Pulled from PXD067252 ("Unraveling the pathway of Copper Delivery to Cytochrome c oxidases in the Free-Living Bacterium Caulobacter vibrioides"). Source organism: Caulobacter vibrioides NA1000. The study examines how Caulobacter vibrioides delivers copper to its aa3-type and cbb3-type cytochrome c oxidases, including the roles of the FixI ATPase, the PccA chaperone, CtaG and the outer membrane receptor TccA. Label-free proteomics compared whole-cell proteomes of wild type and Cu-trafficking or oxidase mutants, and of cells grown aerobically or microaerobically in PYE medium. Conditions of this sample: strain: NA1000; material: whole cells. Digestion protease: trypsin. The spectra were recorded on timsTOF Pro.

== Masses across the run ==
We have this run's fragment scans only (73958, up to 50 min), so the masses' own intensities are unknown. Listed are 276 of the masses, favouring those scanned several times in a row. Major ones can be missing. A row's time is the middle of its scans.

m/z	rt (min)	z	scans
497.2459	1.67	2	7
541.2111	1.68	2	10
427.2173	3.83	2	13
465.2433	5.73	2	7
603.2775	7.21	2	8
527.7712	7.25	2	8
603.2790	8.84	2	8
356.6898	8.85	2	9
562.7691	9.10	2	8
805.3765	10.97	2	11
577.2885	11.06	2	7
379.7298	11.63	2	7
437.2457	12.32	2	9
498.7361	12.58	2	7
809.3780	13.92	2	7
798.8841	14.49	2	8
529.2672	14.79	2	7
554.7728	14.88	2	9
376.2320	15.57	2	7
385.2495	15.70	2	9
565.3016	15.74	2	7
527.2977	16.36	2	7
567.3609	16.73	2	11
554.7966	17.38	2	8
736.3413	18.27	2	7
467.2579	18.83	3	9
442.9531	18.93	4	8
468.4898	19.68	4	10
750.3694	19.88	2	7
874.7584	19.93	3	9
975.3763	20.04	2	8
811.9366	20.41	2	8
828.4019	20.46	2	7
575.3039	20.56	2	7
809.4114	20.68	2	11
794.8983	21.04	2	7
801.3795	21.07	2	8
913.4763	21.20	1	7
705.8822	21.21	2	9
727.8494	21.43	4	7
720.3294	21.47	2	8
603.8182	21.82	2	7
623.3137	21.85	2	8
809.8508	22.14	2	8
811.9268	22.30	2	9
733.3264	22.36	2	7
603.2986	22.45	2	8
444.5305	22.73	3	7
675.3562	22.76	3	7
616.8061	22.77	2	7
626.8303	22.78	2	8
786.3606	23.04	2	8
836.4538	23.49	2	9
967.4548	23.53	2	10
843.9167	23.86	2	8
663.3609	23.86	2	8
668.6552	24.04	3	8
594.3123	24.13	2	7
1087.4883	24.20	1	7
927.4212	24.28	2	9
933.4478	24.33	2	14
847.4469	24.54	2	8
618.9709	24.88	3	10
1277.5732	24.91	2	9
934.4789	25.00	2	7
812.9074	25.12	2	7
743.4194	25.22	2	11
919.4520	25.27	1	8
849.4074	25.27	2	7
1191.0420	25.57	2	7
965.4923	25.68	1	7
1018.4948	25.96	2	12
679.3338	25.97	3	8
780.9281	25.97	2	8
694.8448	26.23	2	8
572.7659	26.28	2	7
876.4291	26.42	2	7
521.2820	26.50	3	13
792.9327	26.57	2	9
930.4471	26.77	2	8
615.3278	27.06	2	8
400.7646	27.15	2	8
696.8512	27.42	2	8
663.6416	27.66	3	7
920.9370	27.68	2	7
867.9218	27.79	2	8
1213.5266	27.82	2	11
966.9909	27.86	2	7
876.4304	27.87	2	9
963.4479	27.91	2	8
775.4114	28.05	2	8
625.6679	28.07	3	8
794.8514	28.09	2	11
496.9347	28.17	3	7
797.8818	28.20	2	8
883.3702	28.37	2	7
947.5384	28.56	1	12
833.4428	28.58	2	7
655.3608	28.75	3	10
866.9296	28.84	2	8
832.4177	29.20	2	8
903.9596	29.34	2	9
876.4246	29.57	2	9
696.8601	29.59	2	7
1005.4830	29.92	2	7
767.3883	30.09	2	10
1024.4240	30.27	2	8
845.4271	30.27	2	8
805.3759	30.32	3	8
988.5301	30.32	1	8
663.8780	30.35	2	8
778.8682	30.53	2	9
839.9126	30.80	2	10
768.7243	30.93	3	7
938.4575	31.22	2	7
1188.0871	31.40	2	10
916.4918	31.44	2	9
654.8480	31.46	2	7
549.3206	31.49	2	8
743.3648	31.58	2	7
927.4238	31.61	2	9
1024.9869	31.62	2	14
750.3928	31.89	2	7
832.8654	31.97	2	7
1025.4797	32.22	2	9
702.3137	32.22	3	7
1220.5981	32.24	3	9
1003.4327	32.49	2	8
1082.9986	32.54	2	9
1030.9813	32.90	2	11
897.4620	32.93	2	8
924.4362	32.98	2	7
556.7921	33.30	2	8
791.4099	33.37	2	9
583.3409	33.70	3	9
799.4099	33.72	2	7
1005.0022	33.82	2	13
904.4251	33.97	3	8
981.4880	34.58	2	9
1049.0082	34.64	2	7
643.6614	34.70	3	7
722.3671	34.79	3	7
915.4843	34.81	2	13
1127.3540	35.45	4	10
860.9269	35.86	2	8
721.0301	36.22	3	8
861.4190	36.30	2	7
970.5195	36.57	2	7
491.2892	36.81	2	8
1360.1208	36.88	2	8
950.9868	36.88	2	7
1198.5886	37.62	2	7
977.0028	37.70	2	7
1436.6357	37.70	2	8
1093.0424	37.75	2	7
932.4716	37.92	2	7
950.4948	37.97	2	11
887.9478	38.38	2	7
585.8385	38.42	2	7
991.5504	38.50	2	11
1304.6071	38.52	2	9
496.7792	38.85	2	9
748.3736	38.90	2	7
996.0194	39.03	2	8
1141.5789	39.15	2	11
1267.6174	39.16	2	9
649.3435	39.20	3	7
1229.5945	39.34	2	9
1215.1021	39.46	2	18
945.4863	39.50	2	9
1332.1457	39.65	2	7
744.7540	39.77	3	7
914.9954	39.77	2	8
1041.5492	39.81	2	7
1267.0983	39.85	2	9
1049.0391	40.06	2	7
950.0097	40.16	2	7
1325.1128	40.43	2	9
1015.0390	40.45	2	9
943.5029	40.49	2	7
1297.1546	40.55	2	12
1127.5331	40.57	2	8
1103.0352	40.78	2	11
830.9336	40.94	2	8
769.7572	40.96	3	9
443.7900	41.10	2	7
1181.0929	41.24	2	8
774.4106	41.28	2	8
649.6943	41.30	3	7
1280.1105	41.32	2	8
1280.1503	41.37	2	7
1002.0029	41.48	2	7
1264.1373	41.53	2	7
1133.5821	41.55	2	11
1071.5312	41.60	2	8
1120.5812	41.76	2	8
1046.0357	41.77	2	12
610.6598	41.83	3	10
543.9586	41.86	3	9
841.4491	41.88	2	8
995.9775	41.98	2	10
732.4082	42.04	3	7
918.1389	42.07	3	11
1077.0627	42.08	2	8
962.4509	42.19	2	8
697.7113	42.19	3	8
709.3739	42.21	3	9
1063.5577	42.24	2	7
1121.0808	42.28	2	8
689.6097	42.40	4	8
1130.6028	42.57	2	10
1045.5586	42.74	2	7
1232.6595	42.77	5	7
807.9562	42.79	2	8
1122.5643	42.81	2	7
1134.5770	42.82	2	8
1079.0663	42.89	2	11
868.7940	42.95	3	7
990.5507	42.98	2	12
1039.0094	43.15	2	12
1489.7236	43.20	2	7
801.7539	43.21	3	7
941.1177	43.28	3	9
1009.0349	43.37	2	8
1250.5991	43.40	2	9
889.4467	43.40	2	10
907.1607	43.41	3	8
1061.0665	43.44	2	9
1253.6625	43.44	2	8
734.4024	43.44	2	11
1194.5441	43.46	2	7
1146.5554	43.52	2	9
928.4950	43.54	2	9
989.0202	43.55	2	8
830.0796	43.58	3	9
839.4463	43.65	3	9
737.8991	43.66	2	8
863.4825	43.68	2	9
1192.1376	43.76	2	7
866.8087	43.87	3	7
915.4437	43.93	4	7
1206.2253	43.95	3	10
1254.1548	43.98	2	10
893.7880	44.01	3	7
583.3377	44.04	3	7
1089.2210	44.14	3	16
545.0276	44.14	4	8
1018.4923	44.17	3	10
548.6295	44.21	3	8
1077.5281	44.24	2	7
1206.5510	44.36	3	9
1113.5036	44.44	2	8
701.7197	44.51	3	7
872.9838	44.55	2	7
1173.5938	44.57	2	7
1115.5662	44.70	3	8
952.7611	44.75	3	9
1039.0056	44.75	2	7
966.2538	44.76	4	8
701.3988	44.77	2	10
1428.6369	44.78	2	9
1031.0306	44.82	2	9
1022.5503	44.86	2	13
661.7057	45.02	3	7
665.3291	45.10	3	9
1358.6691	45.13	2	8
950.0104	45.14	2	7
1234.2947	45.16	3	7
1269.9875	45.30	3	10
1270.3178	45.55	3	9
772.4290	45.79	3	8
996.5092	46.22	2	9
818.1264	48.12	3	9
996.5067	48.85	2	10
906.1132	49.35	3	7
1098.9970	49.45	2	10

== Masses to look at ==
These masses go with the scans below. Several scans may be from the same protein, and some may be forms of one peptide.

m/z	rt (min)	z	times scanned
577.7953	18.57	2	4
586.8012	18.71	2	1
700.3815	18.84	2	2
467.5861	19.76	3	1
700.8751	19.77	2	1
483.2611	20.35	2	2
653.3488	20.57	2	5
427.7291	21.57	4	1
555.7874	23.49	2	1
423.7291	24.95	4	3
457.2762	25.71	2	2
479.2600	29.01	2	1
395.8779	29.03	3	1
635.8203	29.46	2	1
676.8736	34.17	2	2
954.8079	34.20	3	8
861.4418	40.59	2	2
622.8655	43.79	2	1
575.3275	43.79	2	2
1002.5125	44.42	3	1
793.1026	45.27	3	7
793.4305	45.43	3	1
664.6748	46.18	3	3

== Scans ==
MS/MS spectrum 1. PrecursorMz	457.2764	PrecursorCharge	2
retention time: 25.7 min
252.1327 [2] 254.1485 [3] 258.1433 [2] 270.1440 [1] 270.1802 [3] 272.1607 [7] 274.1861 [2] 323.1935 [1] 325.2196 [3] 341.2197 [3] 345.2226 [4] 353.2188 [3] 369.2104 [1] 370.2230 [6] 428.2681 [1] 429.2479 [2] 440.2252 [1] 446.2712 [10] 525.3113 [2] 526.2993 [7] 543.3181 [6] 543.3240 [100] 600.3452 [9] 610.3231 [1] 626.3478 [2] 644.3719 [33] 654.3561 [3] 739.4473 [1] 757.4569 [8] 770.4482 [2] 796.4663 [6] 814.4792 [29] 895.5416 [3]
Leading candidate: VGLTPTAVR (0.99)
Source protein: Alanine dehydrogenase (CCNA_03689, A0A0H3CC84)
Ions assigned:
m/z 274.1861: y2 +VR
m/z 345.2226: y3 +A
m/z 446.2712: y4 +T
m/z 543.3240: y5 +P
m/z 272.1607: y5^2
m/z 644.3719: y6 +T
m/z 757.4569: y7 +L
m/z 814.4792: y8 +G
m/z 270.1802: b3 +VGL
m/z 428.2681: y4-H2O
m/z 429.2479: y4-NH3
m/z 525.3113: y5-H2O
m/z 526.2993: y5-NH3
m/z 370.2230: y7-H2O^2
m/z 796.4663: y8-H2O
m/z 353.2188: b4-H2O
m/z 252.1327: int PTA-H2O
m/z 270.1440: int PTA
m/z 369.2104: int GLTP

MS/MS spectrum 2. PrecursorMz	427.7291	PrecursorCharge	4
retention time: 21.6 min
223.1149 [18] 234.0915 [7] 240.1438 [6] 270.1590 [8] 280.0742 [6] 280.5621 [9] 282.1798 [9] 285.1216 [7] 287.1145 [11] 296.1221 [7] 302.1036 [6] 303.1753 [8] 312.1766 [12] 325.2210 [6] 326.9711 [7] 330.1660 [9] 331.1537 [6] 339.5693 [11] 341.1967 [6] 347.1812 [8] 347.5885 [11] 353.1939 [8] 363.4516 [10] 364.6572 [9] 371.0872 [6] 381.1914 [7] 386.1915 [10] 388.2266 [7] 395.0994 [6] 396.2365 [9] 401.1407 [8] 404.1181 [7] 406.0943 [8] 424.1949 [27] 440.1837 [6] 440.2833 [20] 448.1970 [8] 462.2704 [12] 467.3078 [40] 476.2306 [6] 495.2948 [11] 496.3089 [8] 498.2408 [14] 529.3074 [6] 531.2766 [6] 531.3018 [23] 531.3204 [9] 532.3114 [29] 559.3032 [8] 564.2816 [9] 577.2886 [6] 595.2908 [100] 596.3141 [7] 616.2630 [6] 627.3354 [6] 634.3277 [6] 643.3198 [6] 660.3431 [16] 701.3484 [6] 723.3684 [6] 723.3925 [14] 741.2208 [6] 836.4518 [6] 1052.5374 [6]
Leading candidate: M(+15.99)RVGVPSEIKPGEHR (0.90)
Source protein: Alanine dehydrogenase (CCNA_03689, A0A0H3CC84)
Ions assigned:
m/z 312.1766: y2 +HR
m/z 498.2408: y4 +GE
m/z 595.2908: y5 +P
m/z 723.3925: y6 +K
m/z 1052.5374: y9 +SEI
m/z 559.3032: b5
m/z 424.1949: y3-NH3
m/z 577.2886: y5-H2O
m/z 353.1939: y6-H2O^2
m/z 240.1438: b2-CH4SO
m/z 287.1145: b2-NH3
m/z 386.1915: b3-NH3
m/z 396.2365: b4-CH4SO
m/z 531.3018: a5
m/z 330.1660: int SEI

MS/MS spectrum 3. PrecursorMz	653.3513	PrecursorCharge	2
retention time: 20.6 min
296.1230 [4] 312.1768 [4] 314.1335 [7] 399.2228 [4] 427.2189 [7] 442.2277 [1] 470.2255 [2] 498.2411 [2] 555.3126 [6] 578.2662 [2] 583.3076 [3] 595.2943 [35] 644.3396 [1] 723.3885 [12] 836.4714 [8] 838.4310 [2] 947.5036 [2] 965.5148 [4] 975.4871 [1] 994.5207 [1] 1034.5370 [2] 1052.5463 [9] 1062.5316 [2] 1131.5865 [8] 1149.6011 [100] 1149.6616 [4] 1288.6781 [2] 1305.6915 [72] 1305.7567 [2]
Against scan 2, the neutral mass is about 402.20 Da lighter. The peaks in common include scan 2's y2, y4, y5, y6 and y9.
Leading candidate: GVPSEIKPGEHR (0.99)
Source protein: Alanine dehydrogenase (CCNA_03689, A0A0H3CC84)
Ions assigned:
m/z 312.1768: y2 +HR
m/z 498.2411: y4 +GE
m/z 595.2943: y5 +P
m/z 723.3885: y6 +K
m/z 836.4714: y7 +I
m/z 965.5148: y8 +E
m/z 1052.5463: y9 +S
m/z 1149.6011: y10 +P
m/z 470.2255: b5
m/z 583.3076: b6 +I
m/z 994.5207: b10
m/z 1131.5865: b11 +H
m/z 578.2662: y5-NH3
m/z 947.5036: y8-H2O
m/z 1034.5370: y9-H2O
m/z 442.2277: a5
m/z 555.3126: a6
m/z 644.3396: precursor-H2O^2
m/z 1305.6915: precursor
m/z 296.1230: int PSE-H2O
m/z 314.1335: int PSE
m/z 427.2189: int PSEI

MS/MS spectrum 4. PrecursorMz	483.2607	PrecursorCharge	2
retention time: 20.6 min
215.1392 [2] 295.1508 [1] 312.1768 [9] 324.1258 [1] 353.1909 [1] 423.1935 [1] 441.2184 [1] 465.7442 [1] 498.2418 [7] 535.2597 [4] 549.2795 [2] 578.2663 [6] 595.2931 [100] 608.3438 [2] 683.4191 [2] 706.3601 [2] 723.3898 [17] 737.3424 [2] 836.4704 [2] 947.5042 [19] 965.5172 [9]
Compared with scan 3, this peptide measures about 340.18 Da lighter. The peaks in common include that scan's y2, y4, y5, y6 and y7.
Leading candidate: EIKPGEHR (0.99)
Source protein: Alanine dehydrogenase (CCNA_03689, A0A0H3CC84)
Ions assigned:
m/z 312.1768: y2 +HR
m/z 441.2184: y3 +E
m/z 498.2418: y4 +G
m/z 595.2931: y5 +P
m/z 723.3898: y6 +K
m/z 836.4704: y7 +I
m/z 295.1508: y2-NH3
m/z 578.2663: y5-NH3
m/z 706.3601: y6-NH3
m/z 353.1909: y6-H2O^2
m/z 215.1392: a2
m/z 965.5172: precursor

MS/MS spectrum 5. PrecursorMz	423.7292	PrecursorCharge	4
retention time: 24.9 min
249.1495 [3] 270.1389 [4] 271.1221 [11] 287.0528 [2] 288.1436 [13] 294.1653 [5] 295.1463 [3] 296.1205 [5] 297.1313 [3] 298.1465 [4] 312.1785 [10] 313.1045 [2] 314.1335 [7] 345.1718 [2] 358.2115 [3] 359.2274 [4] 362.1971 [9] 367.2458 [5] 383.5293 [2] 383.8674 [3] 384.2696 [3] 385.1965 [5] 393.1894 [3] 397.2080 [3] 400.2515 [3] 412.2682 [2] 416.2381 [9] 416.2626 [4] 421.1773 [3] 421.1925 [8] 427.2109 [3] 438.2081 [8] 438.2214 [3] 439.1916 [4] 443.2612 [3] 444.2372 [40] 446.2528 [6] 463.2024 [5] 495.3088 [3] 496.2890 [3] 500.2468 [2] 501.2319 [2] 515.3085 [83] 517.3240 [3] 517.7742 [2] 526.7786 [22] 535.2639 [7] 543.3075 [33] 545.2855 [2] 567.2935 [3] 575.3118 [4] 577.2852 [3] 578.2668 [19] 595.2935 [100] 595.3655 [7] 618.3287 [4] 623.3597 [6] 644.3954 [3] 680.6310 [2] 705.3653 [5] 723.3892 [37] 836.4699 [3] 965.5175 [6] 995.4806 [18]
Relative to scan 2, the neutral mass is about 16.00 Da lighter. Recurring here: scan 2's y2, y5 and y6. Shifted by that mass: scan 2's b5 to 543.3075.
Leading candidate: MRVGVPSEIKPGEHR (0.99)
Source protein: Alanine dehydrogenase (CCNA_03689, A0A0H3CC84)
Ions assigned:
m/z 312.1785: y2 +HR
m/z 595.2935: y5 +PGE
m/z 298.1465: y5^2
m/z 723.3892: y6 +K
m/z 362.1971: y6^2
m/z 836.4699: y7 +I
m/z 965.5175: y8 +E
m/z 526.7786: y9^2 +S
m/z 575.3118: y10^2 +P
m/z 383.8674: y10^3
m/z 288.1436: b2 +MR
m/z 444.2372: b4 +VG
m/z 543.3075: b5 +V
m/z 294.1653: y2-H2O
m/z 295.1463: y2-NH3
m/z 577.2852: y5-H2O
m/z 578.2668: y5-NH3
m/z 705.3653: y6-H2O
m/z 517.7742: y9-H2O^2
m/z 270.1389: b2-H2O
m/z 271.1221: b2-NH3
m/z 427.2109: b4-NH3
m/z 359.2274: a3
m/z 515.3085: a5
m/z 314.1335: int PSE
m/z 412.2682: int RVGV

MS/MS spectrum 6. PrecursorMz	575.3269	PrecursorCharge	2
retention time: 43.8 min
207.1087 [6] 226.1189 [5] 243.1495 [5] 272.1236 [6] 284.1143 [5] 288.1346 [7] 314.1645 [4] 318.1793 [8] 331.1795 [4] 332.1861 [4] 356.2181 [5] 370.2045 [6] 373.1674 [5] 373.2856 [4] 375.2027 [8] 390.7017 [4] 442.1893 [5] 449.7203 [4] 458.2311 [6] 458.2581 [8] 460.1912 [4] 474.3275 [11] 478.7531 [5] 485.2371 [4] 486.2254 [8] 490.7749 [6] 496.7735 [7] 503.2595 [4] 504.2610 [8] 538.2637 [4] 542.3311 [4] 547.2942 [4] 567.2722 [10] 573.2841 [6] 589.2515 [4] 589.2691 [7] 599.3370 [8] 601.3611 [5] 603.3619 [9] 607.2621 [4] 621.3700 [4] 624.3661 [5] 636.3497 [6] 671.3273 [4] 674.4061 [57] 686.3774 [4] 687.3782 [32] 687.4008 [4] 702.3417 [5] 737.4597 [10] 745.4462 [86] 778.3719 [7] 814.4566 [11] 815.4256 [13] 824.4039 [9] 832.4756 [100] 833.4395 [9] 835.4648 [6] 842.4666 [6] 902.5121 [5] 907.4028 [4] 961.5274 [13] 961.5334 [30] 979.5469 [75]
Leading candidate: AVFSAAETLLK (0.99)
Source protein: Alanine dehydrogenase (CCNA_03689, A0A0H3CC84)
Ions assigned:
m/z 373.2856: y3 +LLK
m/z 474.3275: y4 +T
m/z 603.3619: y5 +E
m/z 674.4061: y6 +A
m/z 745.4462: y7 +A
m/z 832.4756: y8 +S
m/z 979.5469: y9 +F
m/z 318.1793: b3 +AVF
m/z 547.2942: b6 +SAA
m/z 814.4566: y8-H2O
m/z 961.5334: y9-H2O
m/z 458.2311: b5-H2O
m/z 272.1236: int AAE

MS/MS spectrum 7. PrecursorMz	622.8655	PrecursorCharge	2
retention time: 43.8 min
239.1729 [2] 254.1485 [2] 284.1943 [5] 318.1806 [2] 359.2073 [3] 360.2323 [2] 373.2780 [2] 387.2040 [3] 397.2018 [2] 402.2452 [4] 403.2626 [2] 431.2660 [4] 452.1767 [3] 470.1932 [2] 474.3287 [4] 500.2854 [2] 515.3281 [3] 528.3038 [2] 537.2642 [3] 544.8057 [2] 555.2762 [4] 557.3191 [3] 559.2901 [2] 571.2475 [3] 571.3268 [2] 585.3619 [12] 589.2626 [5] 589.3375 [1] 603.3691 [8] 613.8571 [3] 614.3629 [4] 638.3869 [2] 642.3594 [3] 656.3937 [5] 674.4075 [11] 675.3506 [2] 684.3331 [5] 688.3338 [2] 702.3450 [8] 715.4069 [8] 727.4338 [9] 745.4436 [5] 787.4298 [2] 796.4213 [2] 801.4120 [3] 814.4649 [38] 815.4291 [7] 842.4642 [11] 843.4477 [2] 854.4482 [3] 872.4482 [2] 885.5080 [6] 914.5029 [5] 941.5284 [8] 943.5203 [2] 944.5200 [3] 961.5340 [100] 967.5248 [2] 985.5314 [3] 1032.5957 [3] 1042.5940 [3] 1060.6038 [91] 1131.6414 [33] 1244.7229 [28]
Against scan 6, the neutral mass is about 95.08 Da heavier. Recurring here: scan 6's y3, y4, y5, y6 and y7. Shifted by that mass: that scan's b6 to 642.3594 (b7 here).
Leading candidate: IAVFS(-18.01)AAETLLK (0.80)
Source protein: Alanine dehydrogenase (CCNA_03689, A0A0H3CC84), if the peptide is right
Ions assigned:
m/z 373.2780: y3 +LLK
m/z 474.3287: y4 +T
m/z 603.3691: y5 +E
m/z 674.4075: y6 +A
m/z 745.4436: y7 +A
m/z 814.4649: y8 +S(-18.01)
m/z 961.5340: y9 +F
m/z 1060.6038: y10 +V
m/z 1131.6414: y11 +A
m/z 284.1943: b3 +IAV
m/z 431.2660: b4 +F
m/z 500.2854: b5 +S(-18.01)
m/z 571.3268: b6 +A
m/z 642.3594: b7 +A
m/z 872.4482: b9 +ET
m/z 985.5314: b10 +L
m/z 585.3619: y5-H2O
m/z 656.3937: y6-H2O
m/z 727.4338: y7-H2O
m/z 943.5203: y9-H2O
m/z 1042.5940: y10-H2O
m/z 557.3191: y11-H2O^2
m/z 967.5248: b10-H2O
m/z 614.3629: a7
m/z 613.8571: precursor-H2O^2
m/z 1244.7229: precursor
m/z 318.1806: int AVF
m/z 387.2040: int AVFS(-18.01)

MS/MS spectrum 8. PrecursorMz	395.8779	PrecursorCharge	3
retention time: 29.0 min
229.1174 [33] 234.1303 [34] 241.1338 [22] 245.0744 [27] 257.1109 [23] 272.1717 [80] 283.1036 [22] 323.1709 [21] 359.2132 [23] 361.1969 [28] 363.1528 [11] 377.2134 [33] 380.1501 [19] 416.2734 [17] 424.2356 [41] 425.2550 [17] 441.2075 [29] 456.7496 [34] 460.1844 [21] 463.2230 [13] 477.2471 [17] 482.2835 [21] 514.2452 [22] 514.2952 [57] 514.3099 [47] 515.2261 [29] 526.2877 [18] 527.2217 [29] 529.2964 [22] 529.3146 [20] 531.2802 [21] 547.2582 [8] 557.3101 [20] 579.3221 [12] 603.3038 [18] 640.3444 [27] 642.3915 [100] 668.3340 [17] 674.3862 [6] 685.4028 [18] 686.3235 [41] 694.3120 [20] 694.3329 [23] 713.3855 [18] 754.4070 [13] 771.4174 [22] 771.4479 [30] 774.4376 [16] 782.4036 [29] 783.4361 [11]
Leading candidate: VEWEKLEPR (0.98)
Source protein: Alanine dehydrogenase (CCNA_03689, A0A0H3CC84)
Ions assigned:
m/z 272.1717: y2 +PR
m/z 514.2952: y4 +LE
m/z 642.3915: y5 +K
m/z 771.4479: y6 +E
m/z 229.1174: b2 +VE
m/z 754.4070: y6-NH3
m/z 377.2134: y6-H2O^2
m/z 557.3101: int WEKL

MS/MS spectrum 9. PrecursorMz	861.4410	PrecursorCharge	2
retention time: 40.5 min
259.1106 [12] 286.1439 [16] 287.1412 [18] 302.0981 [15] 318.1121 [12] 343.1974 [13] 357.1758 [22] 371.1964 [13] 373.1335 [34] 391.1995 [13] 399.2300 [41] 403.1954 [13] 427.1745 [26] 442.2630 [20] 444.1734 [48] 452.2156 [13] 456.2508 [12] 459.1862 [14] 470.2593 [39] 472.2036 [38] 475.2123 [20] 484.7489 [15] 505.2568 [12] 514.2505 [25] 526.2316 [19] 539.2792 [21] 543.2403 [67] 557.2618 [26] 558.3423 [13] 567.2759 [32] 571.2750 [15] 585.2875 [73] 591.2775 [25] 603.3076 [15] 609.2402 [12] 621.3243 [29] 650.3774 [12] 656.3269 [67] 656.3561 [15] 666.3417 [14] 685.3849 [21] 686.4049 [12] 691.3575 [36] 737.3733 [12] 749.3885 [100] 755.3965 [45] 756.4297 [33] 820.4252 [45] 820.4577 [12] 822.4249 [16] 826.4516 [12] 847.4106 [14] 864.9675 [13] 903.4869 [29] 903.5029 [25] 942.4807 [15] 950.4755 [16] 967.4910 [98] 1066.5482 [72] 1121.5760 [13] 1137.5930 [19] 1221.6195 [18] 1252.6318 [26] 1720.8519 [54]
Leading candidate: IVADADAVFAGADM(+15.99)IVK (0.99)
Source protein: Alanine dehydrogenase (CCNA_03689, A0A0H3CC84)
Ions assigned:
m/z 621.3243: y5
m/z 749.3885: y7 +GA
m/z 820.4252: y8 +A
m/z 967.4910: y9 +F
m/z 1066.5482: y10 +V
m/z 1137.5930: y11 +A
m/z 1252.6318: y12 +D
m/z 399.2300: b4
m/z 470.2593: b5 +A
m/z 585.2875: b6 +D
m/z 656.3269: b7 +A
m/z 755.3965: b8 +V
m/z 603.3076: y5-H2O
m/z 685.3849: y7-CH4SO
m/z 756.4297: y8-CH4SO
m/z 950.4755: y9-NH3
m/z 567.2759: b6-H2O
m/z 737.3733: b8-H2O
m/z 442.2630: a5
m/z 302.0981: int DAD
m/z 357.1758: int VADA
m/z 373.1335: int ADAD

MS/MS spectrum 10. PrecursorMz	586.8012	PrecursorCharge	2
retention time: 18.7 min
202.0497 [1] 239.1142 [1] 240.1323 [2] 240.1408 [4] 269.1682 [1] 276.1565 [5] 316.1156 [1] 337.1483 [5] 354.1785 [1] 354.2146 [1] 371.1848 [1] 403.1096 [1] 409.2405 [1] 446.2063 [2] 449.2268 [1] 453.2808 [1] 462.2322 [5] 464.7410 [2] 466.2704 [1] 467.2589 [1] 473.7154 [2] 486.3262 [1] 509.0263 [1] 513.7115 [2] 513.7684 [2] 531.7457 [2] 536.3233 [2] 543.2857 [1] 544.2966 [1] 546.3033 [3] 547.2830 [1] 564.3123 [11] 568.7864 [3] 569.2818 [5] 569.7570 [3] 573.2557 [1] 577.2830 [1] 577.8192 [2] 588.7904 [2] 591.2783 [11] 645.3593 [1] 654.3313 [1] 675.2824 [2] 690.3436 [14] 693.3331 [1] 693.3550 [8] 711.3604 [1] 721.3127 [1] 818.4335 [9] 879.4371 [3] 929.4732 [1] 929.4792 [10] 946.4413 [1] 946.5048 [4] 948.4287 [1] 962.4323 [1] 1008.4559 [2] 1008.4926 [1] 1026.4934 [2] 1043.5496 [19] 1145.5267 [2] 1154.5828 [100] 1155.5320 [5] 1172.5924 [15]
Leading candidate: EPQKVEWEK (0.99)
Source protein: Alanine dehydrogenase (CCNA_03689, A0A0H3CC84)
Ions assigned:
m/z 276.1565: y2 +EK
m/z 462.2322: y3 +W
m/z 591.2783: y4 +E
m/z 690.3436: y5 +V
m/z 818.4335: y6 +K
m/z 946.5048: y7 +Q
m/z 1043.5496: y8 +P
m/z 711.3604: b6
m/z 449.2268: b7^2 +W
m/z 1026.4934: b8 +E
m/z 573.2557: y4-H2O
m/z 929.4732: y7-NH3
m/z 464.7410: y7-H2O^2
m/z 513.7684: y8-NH3^2
m/z 337.1483: b3-H2O
m/z 564.3123: b5-H2O
m/z 693.3550: b6-H2O
m/z 879.4371: b7-H2O
m/z 1008.4926: b8-H2O
m/z 1172.5924: precursor
m/z 354.2146: int PQK
m/z 453.2808: int PQKV

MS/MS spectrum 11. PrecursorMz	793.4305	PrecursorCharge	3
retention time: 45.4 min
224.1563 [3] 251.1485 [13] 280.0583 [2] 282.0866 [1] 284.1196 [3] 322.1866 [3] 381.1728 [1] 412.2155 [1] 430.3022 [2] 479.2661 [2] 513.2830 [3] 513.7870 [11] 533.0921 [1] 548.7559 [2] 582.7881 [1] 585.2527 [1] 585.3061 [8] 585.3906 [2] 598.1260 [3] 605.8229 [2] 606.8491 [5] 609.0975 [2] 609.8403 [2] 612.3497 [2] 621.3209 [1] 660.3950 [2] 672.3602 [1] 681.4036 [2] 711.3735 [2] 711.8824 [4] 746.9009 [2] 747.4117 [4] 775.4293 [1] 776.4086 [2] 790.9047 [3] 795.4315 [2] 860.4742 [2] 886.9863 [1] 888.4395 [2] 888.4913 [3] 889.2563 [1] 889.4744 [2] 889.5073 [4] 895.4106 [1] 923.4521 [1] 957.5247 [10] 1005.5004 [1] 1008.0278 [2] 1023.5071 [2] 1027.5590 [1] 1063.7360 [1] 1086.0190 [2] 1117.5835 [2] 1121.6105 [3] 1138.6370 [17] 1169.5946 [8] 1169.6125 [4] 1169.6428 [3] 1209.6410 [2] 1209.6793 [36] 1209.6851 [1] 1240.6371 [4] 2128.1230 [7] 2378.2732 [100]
Leading candidate: HILFTYLHLAPDPAQ(+0.98)TEGLLK (0.98)
Source protein: Alanine dehydrogenase (CCNA_03689, A0A0H3CC84)
Ions assigned:
m/z 430.3022: y4
m/z 660.3950: y6 +TE
m/z 860.4742: y8 +AQ(+0.98)
m/z 957.5247: y9 +P
m/z 479.2661: y9^2
m/z 1169.6125: y11 +PD
m/z 585.3061: y11^2
m/z 1240.6371: y12 +A
m/z 1008.0278: y18^2
m/z 2128.1230: y19 +L
m/z 251.1485: b2 +HI
m/z 612.3497: b5 +LFT
m/z 888.4913: b7 +YL
m/z 513.2830: b8^2 +H
m/z 1138.6370: b9 +L
m/z 1209.6793: b10 +A
m/z 711.3735: b12^2 +PD
m/z 795.4315: b14^2 +PA
m/z 322.1866: y6-NH3^2
m/z 2378.2732: precursor
m/z 585.2527: int PAQ(+0.98)TEG

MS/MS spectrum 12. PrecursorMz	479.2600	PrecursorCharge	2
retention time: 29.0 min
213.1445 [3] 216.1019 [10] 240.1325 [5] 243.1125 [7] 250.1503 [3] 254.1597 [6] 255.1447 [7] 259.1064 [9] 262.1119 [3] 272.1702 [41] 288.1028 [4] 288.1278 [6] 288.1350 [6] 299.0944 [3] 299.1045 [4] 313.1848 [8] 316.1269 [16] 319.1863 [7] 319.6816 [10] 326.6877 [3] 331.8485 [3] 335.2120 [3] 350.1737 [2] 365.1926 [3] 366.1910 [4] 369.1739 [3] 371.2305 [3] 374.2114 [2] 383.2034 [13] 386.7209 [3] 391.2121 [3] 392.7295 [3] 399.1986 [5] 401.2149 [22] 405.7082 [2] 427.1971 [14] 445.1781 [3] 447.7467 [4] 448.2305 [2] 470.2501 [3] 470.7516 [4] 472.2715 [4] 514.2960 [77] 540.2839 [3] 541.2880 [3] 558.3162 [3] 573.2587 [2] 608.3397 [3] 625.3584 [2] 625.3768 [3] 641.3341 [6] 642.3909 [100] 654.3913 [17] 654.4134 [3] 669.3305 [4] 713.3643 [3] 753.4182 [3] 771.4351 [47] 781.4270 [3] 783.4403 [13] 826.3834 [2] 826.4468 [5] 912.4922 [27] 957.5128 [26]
Relative to scan 8, this peptide measures about 228.11 Da lighter. Recurring here: scan 8's y2, y4, y5 and y6.
Leading candidate: WEKLEPR (0.99)
Source protein: Alanine dehydrogenase (CCNA_03689, A0A0H3CC84)
Ions assigned:
m/z 272.1702: y2 +PR
m/z 401.2149: y3 +E
m/z 514.2960: y4 +L
m/z 642.3909: y5 +K
m/z 771.4351: y6 +E
m/z 316.1269: b2 +WE
m/z 254.1597: y2-H2O
m/z 255.1447: y2-NH3
m/z 383.2034: y3-H2O
m/z 625.3584: y5-NH3
m/z 313.1848: y5-NH3^2
m/z 753.4182: y6-H2O
m/z 427.1971: b3-NH3
m/z 540.2839: b4-NH3
m/z 669.3305: b5-NH3
m/z 288.1350: a2
m/z 470.2501: precursor-H2O^2
m/z 470.7516: precursor-NH3^2
m/z 957.5128: precursor
m/z 371.2305: int EKL

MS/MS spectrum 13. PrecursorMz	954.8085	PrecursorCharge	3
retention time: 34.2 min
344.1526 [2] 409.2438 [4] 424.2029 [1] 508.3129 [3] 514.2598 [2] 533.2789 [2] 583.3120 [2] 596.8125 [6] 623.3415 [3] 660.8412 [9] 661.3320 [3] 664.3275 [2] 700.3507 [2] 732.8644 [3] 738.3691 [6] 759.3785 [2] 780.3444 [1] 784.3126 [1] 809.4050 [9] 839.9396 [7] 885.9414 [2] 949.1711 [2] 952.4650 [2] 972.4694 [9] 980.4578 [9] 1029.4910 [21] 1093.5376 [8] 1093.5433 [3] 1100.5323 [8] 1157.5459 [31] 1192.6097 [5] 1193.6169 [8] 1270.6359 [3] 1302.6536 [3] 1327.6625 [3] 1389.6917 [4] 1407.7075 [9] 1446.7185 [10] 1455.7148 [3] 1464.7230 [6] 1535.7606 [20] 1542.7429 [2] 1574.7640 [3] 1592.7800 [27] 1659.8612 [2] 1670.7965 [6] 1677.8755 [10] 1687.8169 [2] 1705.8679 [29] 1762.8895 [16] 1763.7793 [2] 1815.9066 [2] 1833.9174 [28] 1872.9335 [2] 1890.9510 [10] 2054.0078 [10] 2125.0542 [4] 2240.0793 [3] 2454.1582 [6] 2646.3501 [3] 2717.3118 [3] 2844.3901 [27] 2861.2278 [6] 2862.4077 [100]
Leading candidate: EYVGHGHTVIVQSGAGLGAGYADDVYVK (0.99)
Source protein: Alanine dehydrogenase (CCNA_03689, A0A0H3CC84)
Ions assigned:
m/z 409.2438: y3 +YVK
m/z 508.3129: y4 +V
m/z 623.3415: y5 +D
m/z 738.3691: y6 +D
m/z 809.4050: y7 +A
m/z 972.4694: y8 +Y
m/z 1029.4910: y9 +G
m/z 1100.5323: y10 +A
m/z 1157.5459: y11 +G
m/z 1270.6359: y12 +L
m/z 1327.6625: y13 +G
m/z 664.3275: y13^2
m/z 1455.7148: y15 +GA
m/z 1542.7429: y16 +S
m/z 1670.7965: y17 +Q
m/z 780.3444: b7
m/z 980.4578: b9 +TV
m/z 1093.5433: b10 +I
m/z 1192.6097: b11 +V
m/z 596.8125: b11^2
m/z 660.8412: b12^2 +Q
m/z 1407.7075: b13 +S
m/z 1464.7230: b14 +G
m/z 732.8644: b14^2
m/z 1535.7606: b15 +A
m/z 1592.7800: b16 +G
m/z 1705.8679: b17 +L
m/z 1762.8895: b18 +G
m/z 1833.9174: b19 +A
m/z 1890.9510: b20 +G
m/z 2054.0078: b21 +Y
m/z 2125.0542: b22 +A
m/z 2240.0793: b23 +D
m/z 2454.1582: b25 +DV
m/z 1302.6536: b12-H2O
m/z 1389.6917: b13-H2O
m/z 1446.7185: b14-H2O
m/z 759.3785: b15-H2O^2
m/z 1574.7640: b16-H2O
m/z 1815.9066: b19-H2O
m/z 1872.9335: b20-H2O
m/z 952.4650: a9
m/z 1677.8755: a17
m/z 2862.4077: precursor

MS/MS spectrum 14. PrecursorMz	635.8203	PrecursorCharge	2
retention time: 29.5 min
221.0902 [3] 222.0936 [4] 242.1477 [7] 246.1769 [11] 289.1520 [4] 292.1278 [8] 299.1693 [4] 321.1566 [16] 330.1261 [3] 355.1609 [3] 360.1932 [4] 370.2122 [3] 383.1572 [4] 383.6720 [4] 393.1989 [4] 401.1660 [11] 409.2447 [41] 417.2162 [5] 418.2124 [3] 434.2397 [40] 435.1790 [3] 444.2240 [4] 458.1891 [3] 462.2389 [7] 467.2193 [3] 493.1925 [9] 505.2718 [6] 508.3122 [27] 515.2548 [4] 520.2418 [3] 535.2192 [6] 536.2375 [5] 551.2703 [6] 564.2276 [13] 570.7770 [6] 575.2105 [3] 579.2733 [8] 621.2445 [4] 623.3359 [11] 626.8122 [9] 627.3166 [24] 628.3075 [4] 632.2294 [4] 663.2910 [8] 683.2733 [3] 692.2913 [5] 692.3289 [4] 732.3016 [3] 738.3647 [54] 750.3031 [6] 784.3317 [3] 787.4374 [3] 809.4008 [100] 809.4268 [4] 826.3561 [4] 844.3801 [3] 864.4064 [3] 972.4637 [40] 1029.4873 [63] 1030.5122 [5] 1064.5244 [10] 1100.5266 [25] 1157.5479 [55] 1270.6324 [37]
Against scan 13, the neutral mass is about 1591.78 Da lighter. Shared peaks include that scan's y4, y5, y6, y7, y8, y9, y10 and y11. Moved by the same mass: that scan's b20 to 299.1693 (b4 here), b21 to 462.2389 (b5 here).
Leading candidate: LGAGYADDVYVK (0.99)
Source protein: Alanine dehydrogenase (CCNA_03689, A0A0H3CC84)
Ions assigned:
m/z 246.1769: y2 +VK
m/z 409.2447: y3 +Y
m/z 508.3122: y4 +V
m/z 623.3359: y5 +D
m/z 738.3647: y6 +D
m/z 809.4008: y7 +A
m/z 972.4637: y8 +Y
m/z 1029.4873: y9 +G
m/z 515.2548: y9^2
m/z 1100.5266: y10 +A
m/z 1157.5479: y11 +G
m/z 579.2733: y11^2
m/z 242.1477: b3 +LGA
m/z 299.1693: b4 +G
m/z 462.2389: b5 +Y
m/z 444.2240: b5-H2O
m/z 844.3801: b9-H2O
m/z 434.2397: a5
m/z 626.8122: precursor-H2O^2
m/z 627.3166: precursor-NH3^2
m/z 1270.6324: precursor
m/z 221.0902: int GY
m/z 292.1278: int AGY
m/z 330.1261: int DDV
m/z 401.1660: int ADDV
m/z 493.1925: int DDVY

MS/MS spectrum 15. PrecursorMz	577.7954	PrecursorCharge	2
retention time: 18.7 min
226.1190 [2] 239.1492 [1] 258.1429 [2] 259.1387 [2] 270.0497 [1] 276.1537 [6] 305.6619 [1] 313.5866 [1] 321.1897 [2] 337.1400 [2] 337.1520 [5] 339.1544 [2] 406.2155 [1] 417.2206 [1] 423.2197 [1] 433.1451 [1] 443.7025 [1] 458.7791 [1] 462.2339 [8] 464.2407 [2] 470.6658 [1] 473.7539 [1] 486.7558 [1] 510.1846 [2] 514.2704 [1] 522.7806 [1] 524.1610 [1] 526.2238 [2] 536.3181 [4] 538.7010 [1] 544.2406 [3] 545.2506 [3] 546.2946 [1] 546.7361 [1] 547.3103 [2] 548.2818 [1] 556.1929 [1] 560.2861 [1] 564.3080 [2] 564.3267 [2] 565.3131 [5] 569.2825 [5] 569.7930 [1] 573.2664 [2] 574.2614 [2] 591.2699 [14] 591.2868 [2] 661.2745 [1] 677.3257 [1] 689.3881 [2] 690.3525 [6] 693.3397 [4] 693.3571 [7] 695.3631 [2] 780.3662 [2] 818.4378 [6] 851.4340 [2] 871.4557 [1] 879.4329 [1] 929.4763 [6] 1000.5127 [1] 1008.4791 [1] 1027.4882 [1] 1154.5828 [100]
Against scan 10, this peptide measures about 18.01 Da lighter. Shared peaks include scan 10's y2, y3, y4, y5 and y6. Moved by the same mass: that scan's b6 to 693.3571, b8 to 1008.4791.
Leading candidate: (-18.01)-EPQKVEWEK (0.70)
Source protein: Alanine dehydrogenase (CCNA_03689, A0A0H3CC84), if the peptide is right
Ions assigned:
m/z 276.1537: y2 +EK
m/z 462.2339: y3 +W
m/z 591.2699: y4 +E
m/z 690.3525: y5 +V
m/z 818.4378: y6 +K
m/z 473.7539: y7^2 +Q
m/z 337.1520: b3 +(-18.01)-EPQ
m/z 564.3080: b5 +KV
m/z 693.3571: b6 +E
m/z 879.4329: b7 +W
m/z 1008.4791: b8 +E
m/z 258.1429: y2-H2O
m/z 573.2664: y4-H2O
m/z 574.2614: y4-NH3
m/z 929.4763: y7-NH3
m/z 546.2946: b5-H2O
m/z 536.3181: a5
m/z 851.4340: a7
m/z 569.2825: precursor-NH3^2
m/z 1154.5828: precursor
m/z 544.2406: int VEWE

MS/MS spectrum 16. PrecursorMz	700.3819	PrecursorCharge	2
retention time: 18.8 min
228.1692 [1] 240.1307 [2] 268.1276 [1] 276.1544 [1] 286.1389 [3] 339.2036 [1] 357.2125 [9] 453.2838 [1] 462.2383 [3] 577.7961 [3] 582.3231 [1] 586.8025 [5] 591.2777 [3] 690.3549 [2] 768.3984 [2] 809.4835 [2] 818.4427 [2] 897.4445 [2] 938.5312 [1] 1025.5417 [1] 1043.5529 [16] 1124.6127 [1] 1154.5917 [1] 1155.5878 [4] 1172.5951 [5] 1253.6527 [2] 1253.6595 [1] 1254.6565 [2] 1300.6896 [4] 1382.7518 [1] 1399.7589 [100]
Relative to scan 10, this peptide measures about 227.16 Da heavier. Recurring here: scan 10's y2, y3, y4, y5, y6 and y8. Moved by the same mass: scan 10's b6 to 938.5312 (b8 here), b8 to 1253.6527 (b10 here).
Leading candidate: VKEPQKVEWEK (0.99)
Source protein: Alanine dehydrogenase (CCNA_03689, A0A0H3CC84)
Ions assigned:
m/z 276.1544: y2 +EK
m/z 462.2383: y3 +W
m/z 591.2777: y4 +E
m/z 690.3549: y5 +V
m/z 818.4427: y6 +K
m/z 1043.5529: y8 +PQ
m/z 1172.5951: y9 +E
m/z 586.8025: y9^2
m/z 1300.6896: y10 +K
m/z 228.1692: b2 +VK
m/z 357.2125: b3 +E
m/z 582.3231: b5 +PQ
m/z 809.4835: b7 +KV
m/z 938.5312: b8 +E
m/z 1124.6127: b9 +W
m/z 1253.6527: b10 +E
m/z 1025.5417: y8-H2O
m/z 1154.5917: y9-H2O
m/z 577.7961: y9-H2O^2
m/z 339.2036: b3-H2O
m/z 1399.7589: precursor
m/z 453.2838: int PQKV
m/z 1254.6565: b10 M+1

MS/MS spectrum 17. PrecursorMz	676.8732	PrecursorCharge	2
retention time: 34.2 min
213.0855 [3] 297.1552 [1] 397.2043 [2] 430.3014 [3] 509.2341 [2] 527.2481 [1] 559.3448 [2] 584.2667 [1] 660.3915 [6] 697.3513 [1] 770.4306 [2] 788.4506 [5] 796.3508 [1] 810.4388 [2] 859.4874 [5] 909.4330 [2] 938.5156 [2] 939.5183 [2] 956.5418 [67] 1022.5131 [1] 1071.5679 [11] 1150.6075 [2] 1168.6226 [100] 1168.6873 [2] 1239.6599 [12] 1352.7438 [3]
Leading candidate: LAPDPAQTEGLLK (0.99)
Source protein: Alanine dehydrogenase (CCNA_03689, A0A0H3CC84)
Ions assigned:
m/z 430.3014: y4
m/z 559.3448: y5 +E
m/z 660.3915: y6 +T
m/z 788.4506: y7 +Q
m/z 859.4874: y8 +A
m/z 956.5418: y9 +P
m/z 1071.5679: y10 +D
m/z 1168.6226: y11 +P
m/z 1239.6599: y12 +A
m/z 397.2043: b4
m/z 939.5183: y9-NH3
m/z 1150.6075: y11-H2O
m/z 1352.7438: precursor
m/z 213.0855: int PD
m/z 297.1552: int PAQ
m/z 509.2341: int PDPAQ
m/z 527.2481: int PAQTE
m/z 584.2667: int PAQTEG

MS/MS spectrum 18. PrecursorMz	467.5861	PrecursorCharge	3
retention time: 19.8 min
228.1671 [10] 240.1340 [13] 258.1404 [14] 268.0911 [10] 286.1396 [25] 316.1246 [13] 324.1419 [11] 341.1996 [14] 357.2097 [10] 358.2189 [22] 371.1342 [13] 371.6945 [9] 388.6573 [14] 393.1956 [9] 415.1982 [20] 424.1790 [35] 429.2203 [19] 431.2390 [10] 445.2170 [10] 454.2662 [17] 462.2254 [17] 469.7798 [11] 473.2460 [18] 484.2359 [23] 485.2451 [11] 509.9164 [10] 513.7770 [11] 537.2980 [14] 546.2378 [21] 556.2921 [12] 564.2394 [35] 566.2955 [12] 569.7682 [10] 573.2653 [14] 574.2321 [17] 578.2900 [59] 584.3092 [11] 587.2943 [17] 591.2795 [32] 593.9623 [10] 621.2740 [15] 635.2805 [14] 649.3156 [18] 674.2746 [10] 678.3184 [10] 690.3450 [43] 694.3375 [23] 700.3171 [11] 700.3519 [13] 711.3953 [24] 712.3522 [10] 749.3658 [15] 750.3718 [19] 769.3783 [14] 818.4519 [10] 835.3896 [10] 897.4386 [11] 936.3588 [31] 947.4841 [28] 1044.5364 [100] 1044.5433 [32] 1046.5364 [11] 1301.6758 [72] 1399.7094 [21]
Against scan 16, the neutral mass is about 0.99 Da heavier. Shared peaks include scan 16's b2, b3, y4 and y5. Shifted by that mass, divided by the ion's charge: scan 16's y8 to 1044.5364, y9^2 to 587.2943, y10 to 1301.6758.
Leading candidate: VKEPQ(+0.98)KVEWEK (0.98)
Source protein: Alanine dehydrogenase (CCNA_03689, A0A0H3CC84)
Ions assigned:
m/z 591.2795: y4
m/z 690.3450: y5 +V
m/z 947.4841: y7 +Q(+0.98)K
m/z 1044.5364: y8 +P
m/z 587.2943: y9^2 +E
m/z 1301.6758: y10 +K
m/z 228.1671: b2 +VK
m/z 357.2097: b3 +E
m/z 454.2662: b4 +P
m/z 711.3953: b6 +Q(+0.98)K
m/z 573.2653: y4-H2O
m/z 578.2900: y9-H2O^2
m/z 415.1982: int VEW

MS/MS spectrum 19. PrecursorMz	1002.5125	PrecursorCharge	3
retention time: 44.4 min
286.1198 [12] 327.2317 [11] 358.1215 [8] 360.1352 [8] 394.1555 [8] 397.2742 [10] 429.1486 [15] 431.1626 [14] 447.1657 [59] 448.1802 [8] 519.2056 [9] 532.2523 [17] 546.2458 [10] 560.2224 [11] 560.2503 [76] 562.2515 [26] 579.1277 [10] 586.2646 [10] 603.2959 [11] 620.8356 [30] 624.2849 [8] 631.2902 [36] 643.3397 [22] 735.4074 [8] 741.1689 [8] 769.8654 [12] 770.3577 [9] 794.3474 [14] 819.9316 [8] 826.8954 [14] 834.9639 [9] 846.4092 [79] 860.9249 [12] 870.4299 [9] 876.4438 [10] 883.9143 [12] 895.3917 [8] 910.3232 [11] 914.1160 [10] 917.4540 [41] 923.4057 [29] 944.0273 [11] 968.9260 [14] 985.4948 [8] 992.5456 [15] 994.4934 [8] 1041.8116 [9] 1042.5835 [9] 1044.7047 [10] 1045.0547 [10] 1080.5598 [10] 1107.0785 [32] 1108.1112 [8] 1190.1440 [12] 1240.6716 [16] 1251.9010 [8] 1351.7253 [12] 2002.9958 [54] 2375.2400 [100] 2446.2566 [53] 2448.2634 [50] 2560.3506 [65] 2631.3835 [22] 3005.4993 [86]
Leading candidate: SGC(+57.02)AAIAYETVTDAKGGLPLLAPMSEVAGR (0.90)
Source protein: Alanine dehydrogenase (CCNA_03689, A0A0H3CC84)
Ions assigned:
m/z 846.4092: y8
m/z 917.4540: y9 +A
m/z 1240.6716: y12 +PLL
m/z 620.8356: y12^2
m/z 2375.2400: y23
m/z 2446.2566: y24 +A
m/z 447.1657: b5
m/z 560.2503: b6 +I
m/z 631.2902: b7 +A
m/z 794.3474: b8 +Y
m/z 923.4057: b9 +E
m/z 769.8654: b15^2
m/z 826.8954: b17^2 +GG
m/z 1045.0547: b21^2
m/z 1080.5598: b22^2 +A
m/z 358.1215: b4-H2O
m/z 429.1486: b5-H2O
m/z 603.2959: a7
m/z 3005.4993: precursor
m/z 360.1352: int GC(+57.02)AA

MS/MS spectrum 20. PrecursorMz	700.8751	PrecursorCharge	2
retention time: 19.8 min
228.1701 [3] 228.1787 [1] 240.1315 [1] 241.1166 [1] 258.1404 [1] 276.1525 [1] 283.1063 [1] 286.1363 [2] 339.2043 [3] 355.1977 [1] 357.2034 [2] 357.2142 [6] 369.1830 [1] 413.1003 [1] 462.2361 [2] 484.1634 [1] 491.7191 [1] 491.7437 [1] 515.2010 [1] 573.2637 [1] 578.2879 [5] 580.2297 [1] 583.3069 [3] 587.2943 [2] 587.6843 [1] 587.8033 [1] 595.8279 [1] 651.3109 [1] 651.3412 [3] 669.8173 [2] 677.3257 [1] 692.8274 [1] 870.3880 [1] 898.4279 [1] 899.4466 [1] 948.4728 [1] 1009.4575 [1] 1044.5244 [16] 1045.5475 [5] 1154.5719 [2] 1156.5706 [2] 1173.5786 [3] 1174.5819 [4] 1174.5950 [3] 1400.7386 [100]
Same neutral mass as scan 18, at another charge and at about the same time. Recurring here: that scan's b2, b3, y8 and y9^2.
Leading candidate: VKEPQ(+0.98)KVEWEK (0.95)
Source protein: Alanine dehydrogenase (CCNA_03689, A0A0H3CC84)
Ions assigned:
m/z 276.1525: y2 +EK
m/z 462.2361: y3 +W
m/z 1044.5244: y8
m/z 1173.5786: y9 +E
m/z 587.2943: y9^2
m/z 651.3412: y10^2 +K
m/z 228.1701: b2 +VK
m/z 357.2142: b3 +E
m/z 583.3069: b5 +PQ(+0.98)
m/z 258.1404: y2-H2O
m/z 573.2637: y4-H2O
m/z 1156.5706: y9-NH3
m/z 578.2879: y9-H2O^2
m/z 339.2043: b3-H2O
m/z 1400.7386: precursor
m/z 355.1977: int KEP
m/z 1174.5819: y9 M+1

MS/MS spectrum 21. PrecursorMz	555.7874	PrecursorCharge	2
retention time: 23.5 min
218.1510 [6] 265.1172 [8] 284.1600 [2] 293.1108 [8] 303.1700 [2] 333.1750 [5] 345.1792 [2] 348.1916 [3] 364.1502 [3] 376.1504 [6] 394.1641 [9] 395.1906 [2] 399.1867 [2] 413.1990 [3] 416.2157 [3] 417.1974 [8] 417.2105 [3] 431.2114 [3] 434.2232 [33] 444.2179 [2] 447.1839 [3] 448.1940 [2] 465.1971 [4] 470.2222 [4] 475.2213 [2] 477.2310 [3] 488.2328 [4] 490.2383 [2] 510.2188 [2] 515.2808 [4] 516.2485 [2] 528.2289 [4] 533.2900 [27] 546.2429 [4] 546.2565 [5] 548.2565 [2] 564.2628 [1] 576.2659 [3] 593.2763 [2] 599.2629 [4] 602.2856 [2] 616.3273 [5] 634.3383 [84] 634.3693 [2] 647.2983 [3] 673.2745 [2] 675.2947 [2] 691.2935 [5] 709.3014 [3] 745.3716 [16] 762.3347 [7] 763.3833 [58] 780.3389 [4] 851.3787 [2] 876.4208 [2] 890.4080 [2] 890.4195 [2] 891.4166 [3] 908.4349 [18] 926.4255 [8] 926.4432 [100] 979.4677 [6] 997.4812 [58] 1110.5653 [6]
Leading candidate: IAYETVTDAK (0.99)
Source protein: Alanine dehydrogenase (CCNA_03689, A0A0H3CC84)
Ions assigned:
m/z 218.1510: y2 +AK
m/z 333.1750: y3 +D
m/z 434.2232: y4 +T
m/z 533.2900: y5 +V
m/z 634.3383: y6 +T
m/z 763.3833: y7 +E
m/z 926.4432: y8 +Y
m/z 997.4812: y9 +A
m/z 348.1916: b3 +IAY
m/z 477.2310: b4 +E
m/z 416.2157: y4-H2O
m/z 417.1974: y4-NH3
m/z 515.2808: y5-H2O
m/z 616.3273: y6-H2O
m/z 745.3716: y7-H2O
m/z 908.4349: y8-H2O
m/z 979.4677: y9-H2O
m/z 490.2383: y9-H2O^2
m/z 1110.5653: precursor
m/z 265.1172: int YE-CO
m/z 293.1108: int YE
m/z 364.1502: int AYE
m/z 431.2114: int ETVT
m/z 465.1971: int AYET

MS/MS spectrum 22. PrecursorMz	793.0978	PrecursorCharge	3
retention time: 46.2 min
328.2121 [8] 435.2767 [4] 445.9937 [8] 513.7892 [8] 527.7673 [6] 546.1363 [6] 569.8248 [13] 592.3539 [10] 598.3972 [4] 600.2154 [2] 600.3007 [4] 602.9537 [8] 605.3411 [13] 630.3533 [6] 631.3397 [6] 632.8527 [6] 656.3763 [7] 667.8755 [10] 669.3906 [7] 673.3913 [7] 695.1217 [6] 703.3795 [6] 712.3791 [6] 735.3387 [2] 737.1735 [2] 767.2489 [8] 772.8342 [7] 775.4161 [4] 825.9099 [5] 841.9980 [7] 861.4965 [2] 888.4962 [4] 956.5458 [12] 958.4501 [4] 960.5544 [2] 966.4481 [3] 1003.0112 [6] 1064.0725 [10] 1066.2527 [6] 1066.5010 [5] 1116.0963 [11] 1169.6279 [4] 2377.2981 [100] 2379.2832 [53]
Leading candidate: HILFTYLHLAPDPAQTEGLLK (0.90)
Source protein: Alanine dehydrogenase (CCNA_03689, A0A0H3CC84)
Ions assigned:
m/z 956.5458: y9
m/z 1064.0725: y19^2
m/z 775.4161: b6
m/z 888.4962: b7 +L
m/z 569.8248: b9^2 +HL
m/z 605.3411: b10^2 +A
m/z 1003.0112: b18^2
m/z 1116.0963: b20^2 +LL
m/z 527.7673: y10-NH3^2
m/z 667.8755: y13-H2O^2
m/z 2377.2981: precursor

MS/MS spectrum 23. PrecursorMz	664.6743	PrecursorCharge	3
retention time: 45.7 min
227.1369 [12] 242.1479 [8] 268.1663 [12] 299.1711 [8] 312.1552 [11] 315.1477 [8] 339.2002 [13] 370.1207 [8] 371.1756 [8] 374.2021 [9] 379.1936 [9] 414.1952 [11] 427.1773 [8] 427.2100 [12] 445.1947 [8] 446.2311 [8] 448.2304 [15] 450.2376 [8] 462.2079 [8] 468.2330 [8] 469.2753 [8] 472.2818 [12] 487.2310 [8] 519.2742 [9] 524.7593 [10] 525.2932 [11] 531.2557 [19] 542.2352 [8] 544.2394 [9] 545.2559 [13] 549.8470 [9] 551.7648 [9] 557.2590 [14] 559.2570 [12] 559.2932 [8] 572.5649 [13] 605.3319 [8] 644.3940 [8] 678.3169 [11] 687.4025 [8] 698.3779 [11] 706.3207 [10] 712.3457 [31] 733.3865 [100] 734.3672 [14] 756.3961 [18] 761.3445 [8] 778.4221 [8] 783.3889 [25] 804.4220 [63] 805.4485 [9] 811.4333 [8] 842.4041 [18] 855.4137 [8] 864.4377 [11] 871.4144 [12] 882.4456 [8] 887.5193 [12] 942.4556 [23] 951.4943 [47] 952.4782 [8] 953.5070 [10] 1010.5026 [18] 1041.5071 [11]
Leading candidate: AGASIVADADAVFAGADMIVK (0.90)
Source protein: Alanine dehydrogenase (CCNA_03689, A0A0H3CC84)
Ions assigned:
m/z 605.3319: y5
m/z 733.3865: y7 +GA
m/z 804.4220: y8 +A
m/z 951.4943: y9 +F
m/z 756.3961: b9
m/z 871.4144: b10 +D
m/z 942.4556: b11 +A
m/z 1041.5071: b12 +V
m/z 952.4782: y20-NH3^2

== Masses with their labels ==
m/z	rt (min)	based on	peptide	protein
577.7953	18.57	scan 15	(-18.01)-EPQKVEWEK (uncertain)	Alanine dehydrogenase (A0A0H3CC84), if the peptide is right
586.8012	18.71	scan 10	EPQKVEWEK	Alanine dehydrogenase (A0A0H3CC84)
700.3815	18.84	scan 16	VKEPQKVEWEK	Alanine dehydrogenase (A0A0H3CC84)
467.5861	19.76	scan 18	VKEPQ(+0.98)KVEWEK	Alanine dehydrogenase (A0A0H3CC84)
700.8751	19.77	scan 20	VKEPQ(+0.98)KVEWEK	Alanine dehydrogenase (A0A0H3CC84)
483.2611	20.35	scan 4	EIKPGEHR	Alanine dehydrogenase (A0A0H3CC84)
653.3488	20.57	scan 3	GVPSEIKPGEHR	Alanine dehydrogenase (A0A0H3CC84)
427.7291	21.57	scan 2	M(+15.99)RVGVPSEIKPGEHR	Alanine dehydrogenase (A0A0H3CC84)
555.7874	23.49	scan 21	IAYETVTDAK	Alanine dehydrogenase (A0A0H3CC84)
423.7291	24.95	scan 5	MRVGVPSEIKPGEHR	Alanine dehydrogenase (A0A0H3CC84)
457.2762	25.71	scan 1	VGLTPTAVR	Alanine dehydrogenase (A0A0H3CC84)
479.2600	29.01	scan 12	WEKLEPR	Alanine dehydrogenase (A0A0H3CC84)
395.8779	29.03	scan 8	VEWEKLEPR	Alanine dehydrogenase (A0A0H3CC84)
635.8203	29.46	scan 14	LGAGYADDVYVK	Alanine dehydrogenase (A0A0H3CC84)
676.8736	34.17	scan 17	LAPDPAQTEGLLK	Alanine dehydrogenase (A0A0H3CC84)
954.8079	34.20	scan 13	EYVGHGHTVIVQSGAGLGAGYADDVYVK	Alanine dehydrogenase (A0A0H3CC84)
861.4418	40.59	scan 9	IVADADAVFAGADM(+15.99)IVK	Alanine dehydrogenase (A0A0H3CC84)
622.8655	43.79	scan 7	IAVFS(-18.01)AAETLLK (uncertain)	Alanine dehydrogenase (A0A0H3CC84), if the peptide is right
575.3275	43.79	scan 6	AVFSAAETLLK	Alanine dehydrogenase (A0A0H3CC84)
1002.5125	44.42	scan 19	SGC(+57.02)AAIAYETVTDAKGGLPLLAPMSEVAGR	Alanine dehydrogenase (A0A0H3CC84)
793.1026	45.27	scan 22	HILFTYLHLAPDPAQTEGLLK	Alanine dehydrogenase (A0A0H3CC84)
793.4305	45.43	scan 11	HILFTYLHLAPDPAQ(+0.98)TEGLLK	Alanine dehydrogenase (A0A0H3CC84)
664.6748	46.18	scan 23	AGASIVADADAVFAGADMIVK	Alanine dehydrogenase (A0A0H3CC84)

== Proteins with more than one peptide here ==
- Scans 1, 2, 3, 4, 5, 6, 8, 9, 10, 11, 12, 13, 14, 16, 17, 18, 19, 20, 21, 22 and 23: 17 peptides of Alanine dehydrogenase (CCNA_03689, A0A0H3CC84). These scans cover residues 1-139 and 141-151 of its 370 residues. Scans 7 and 15 may belong here too.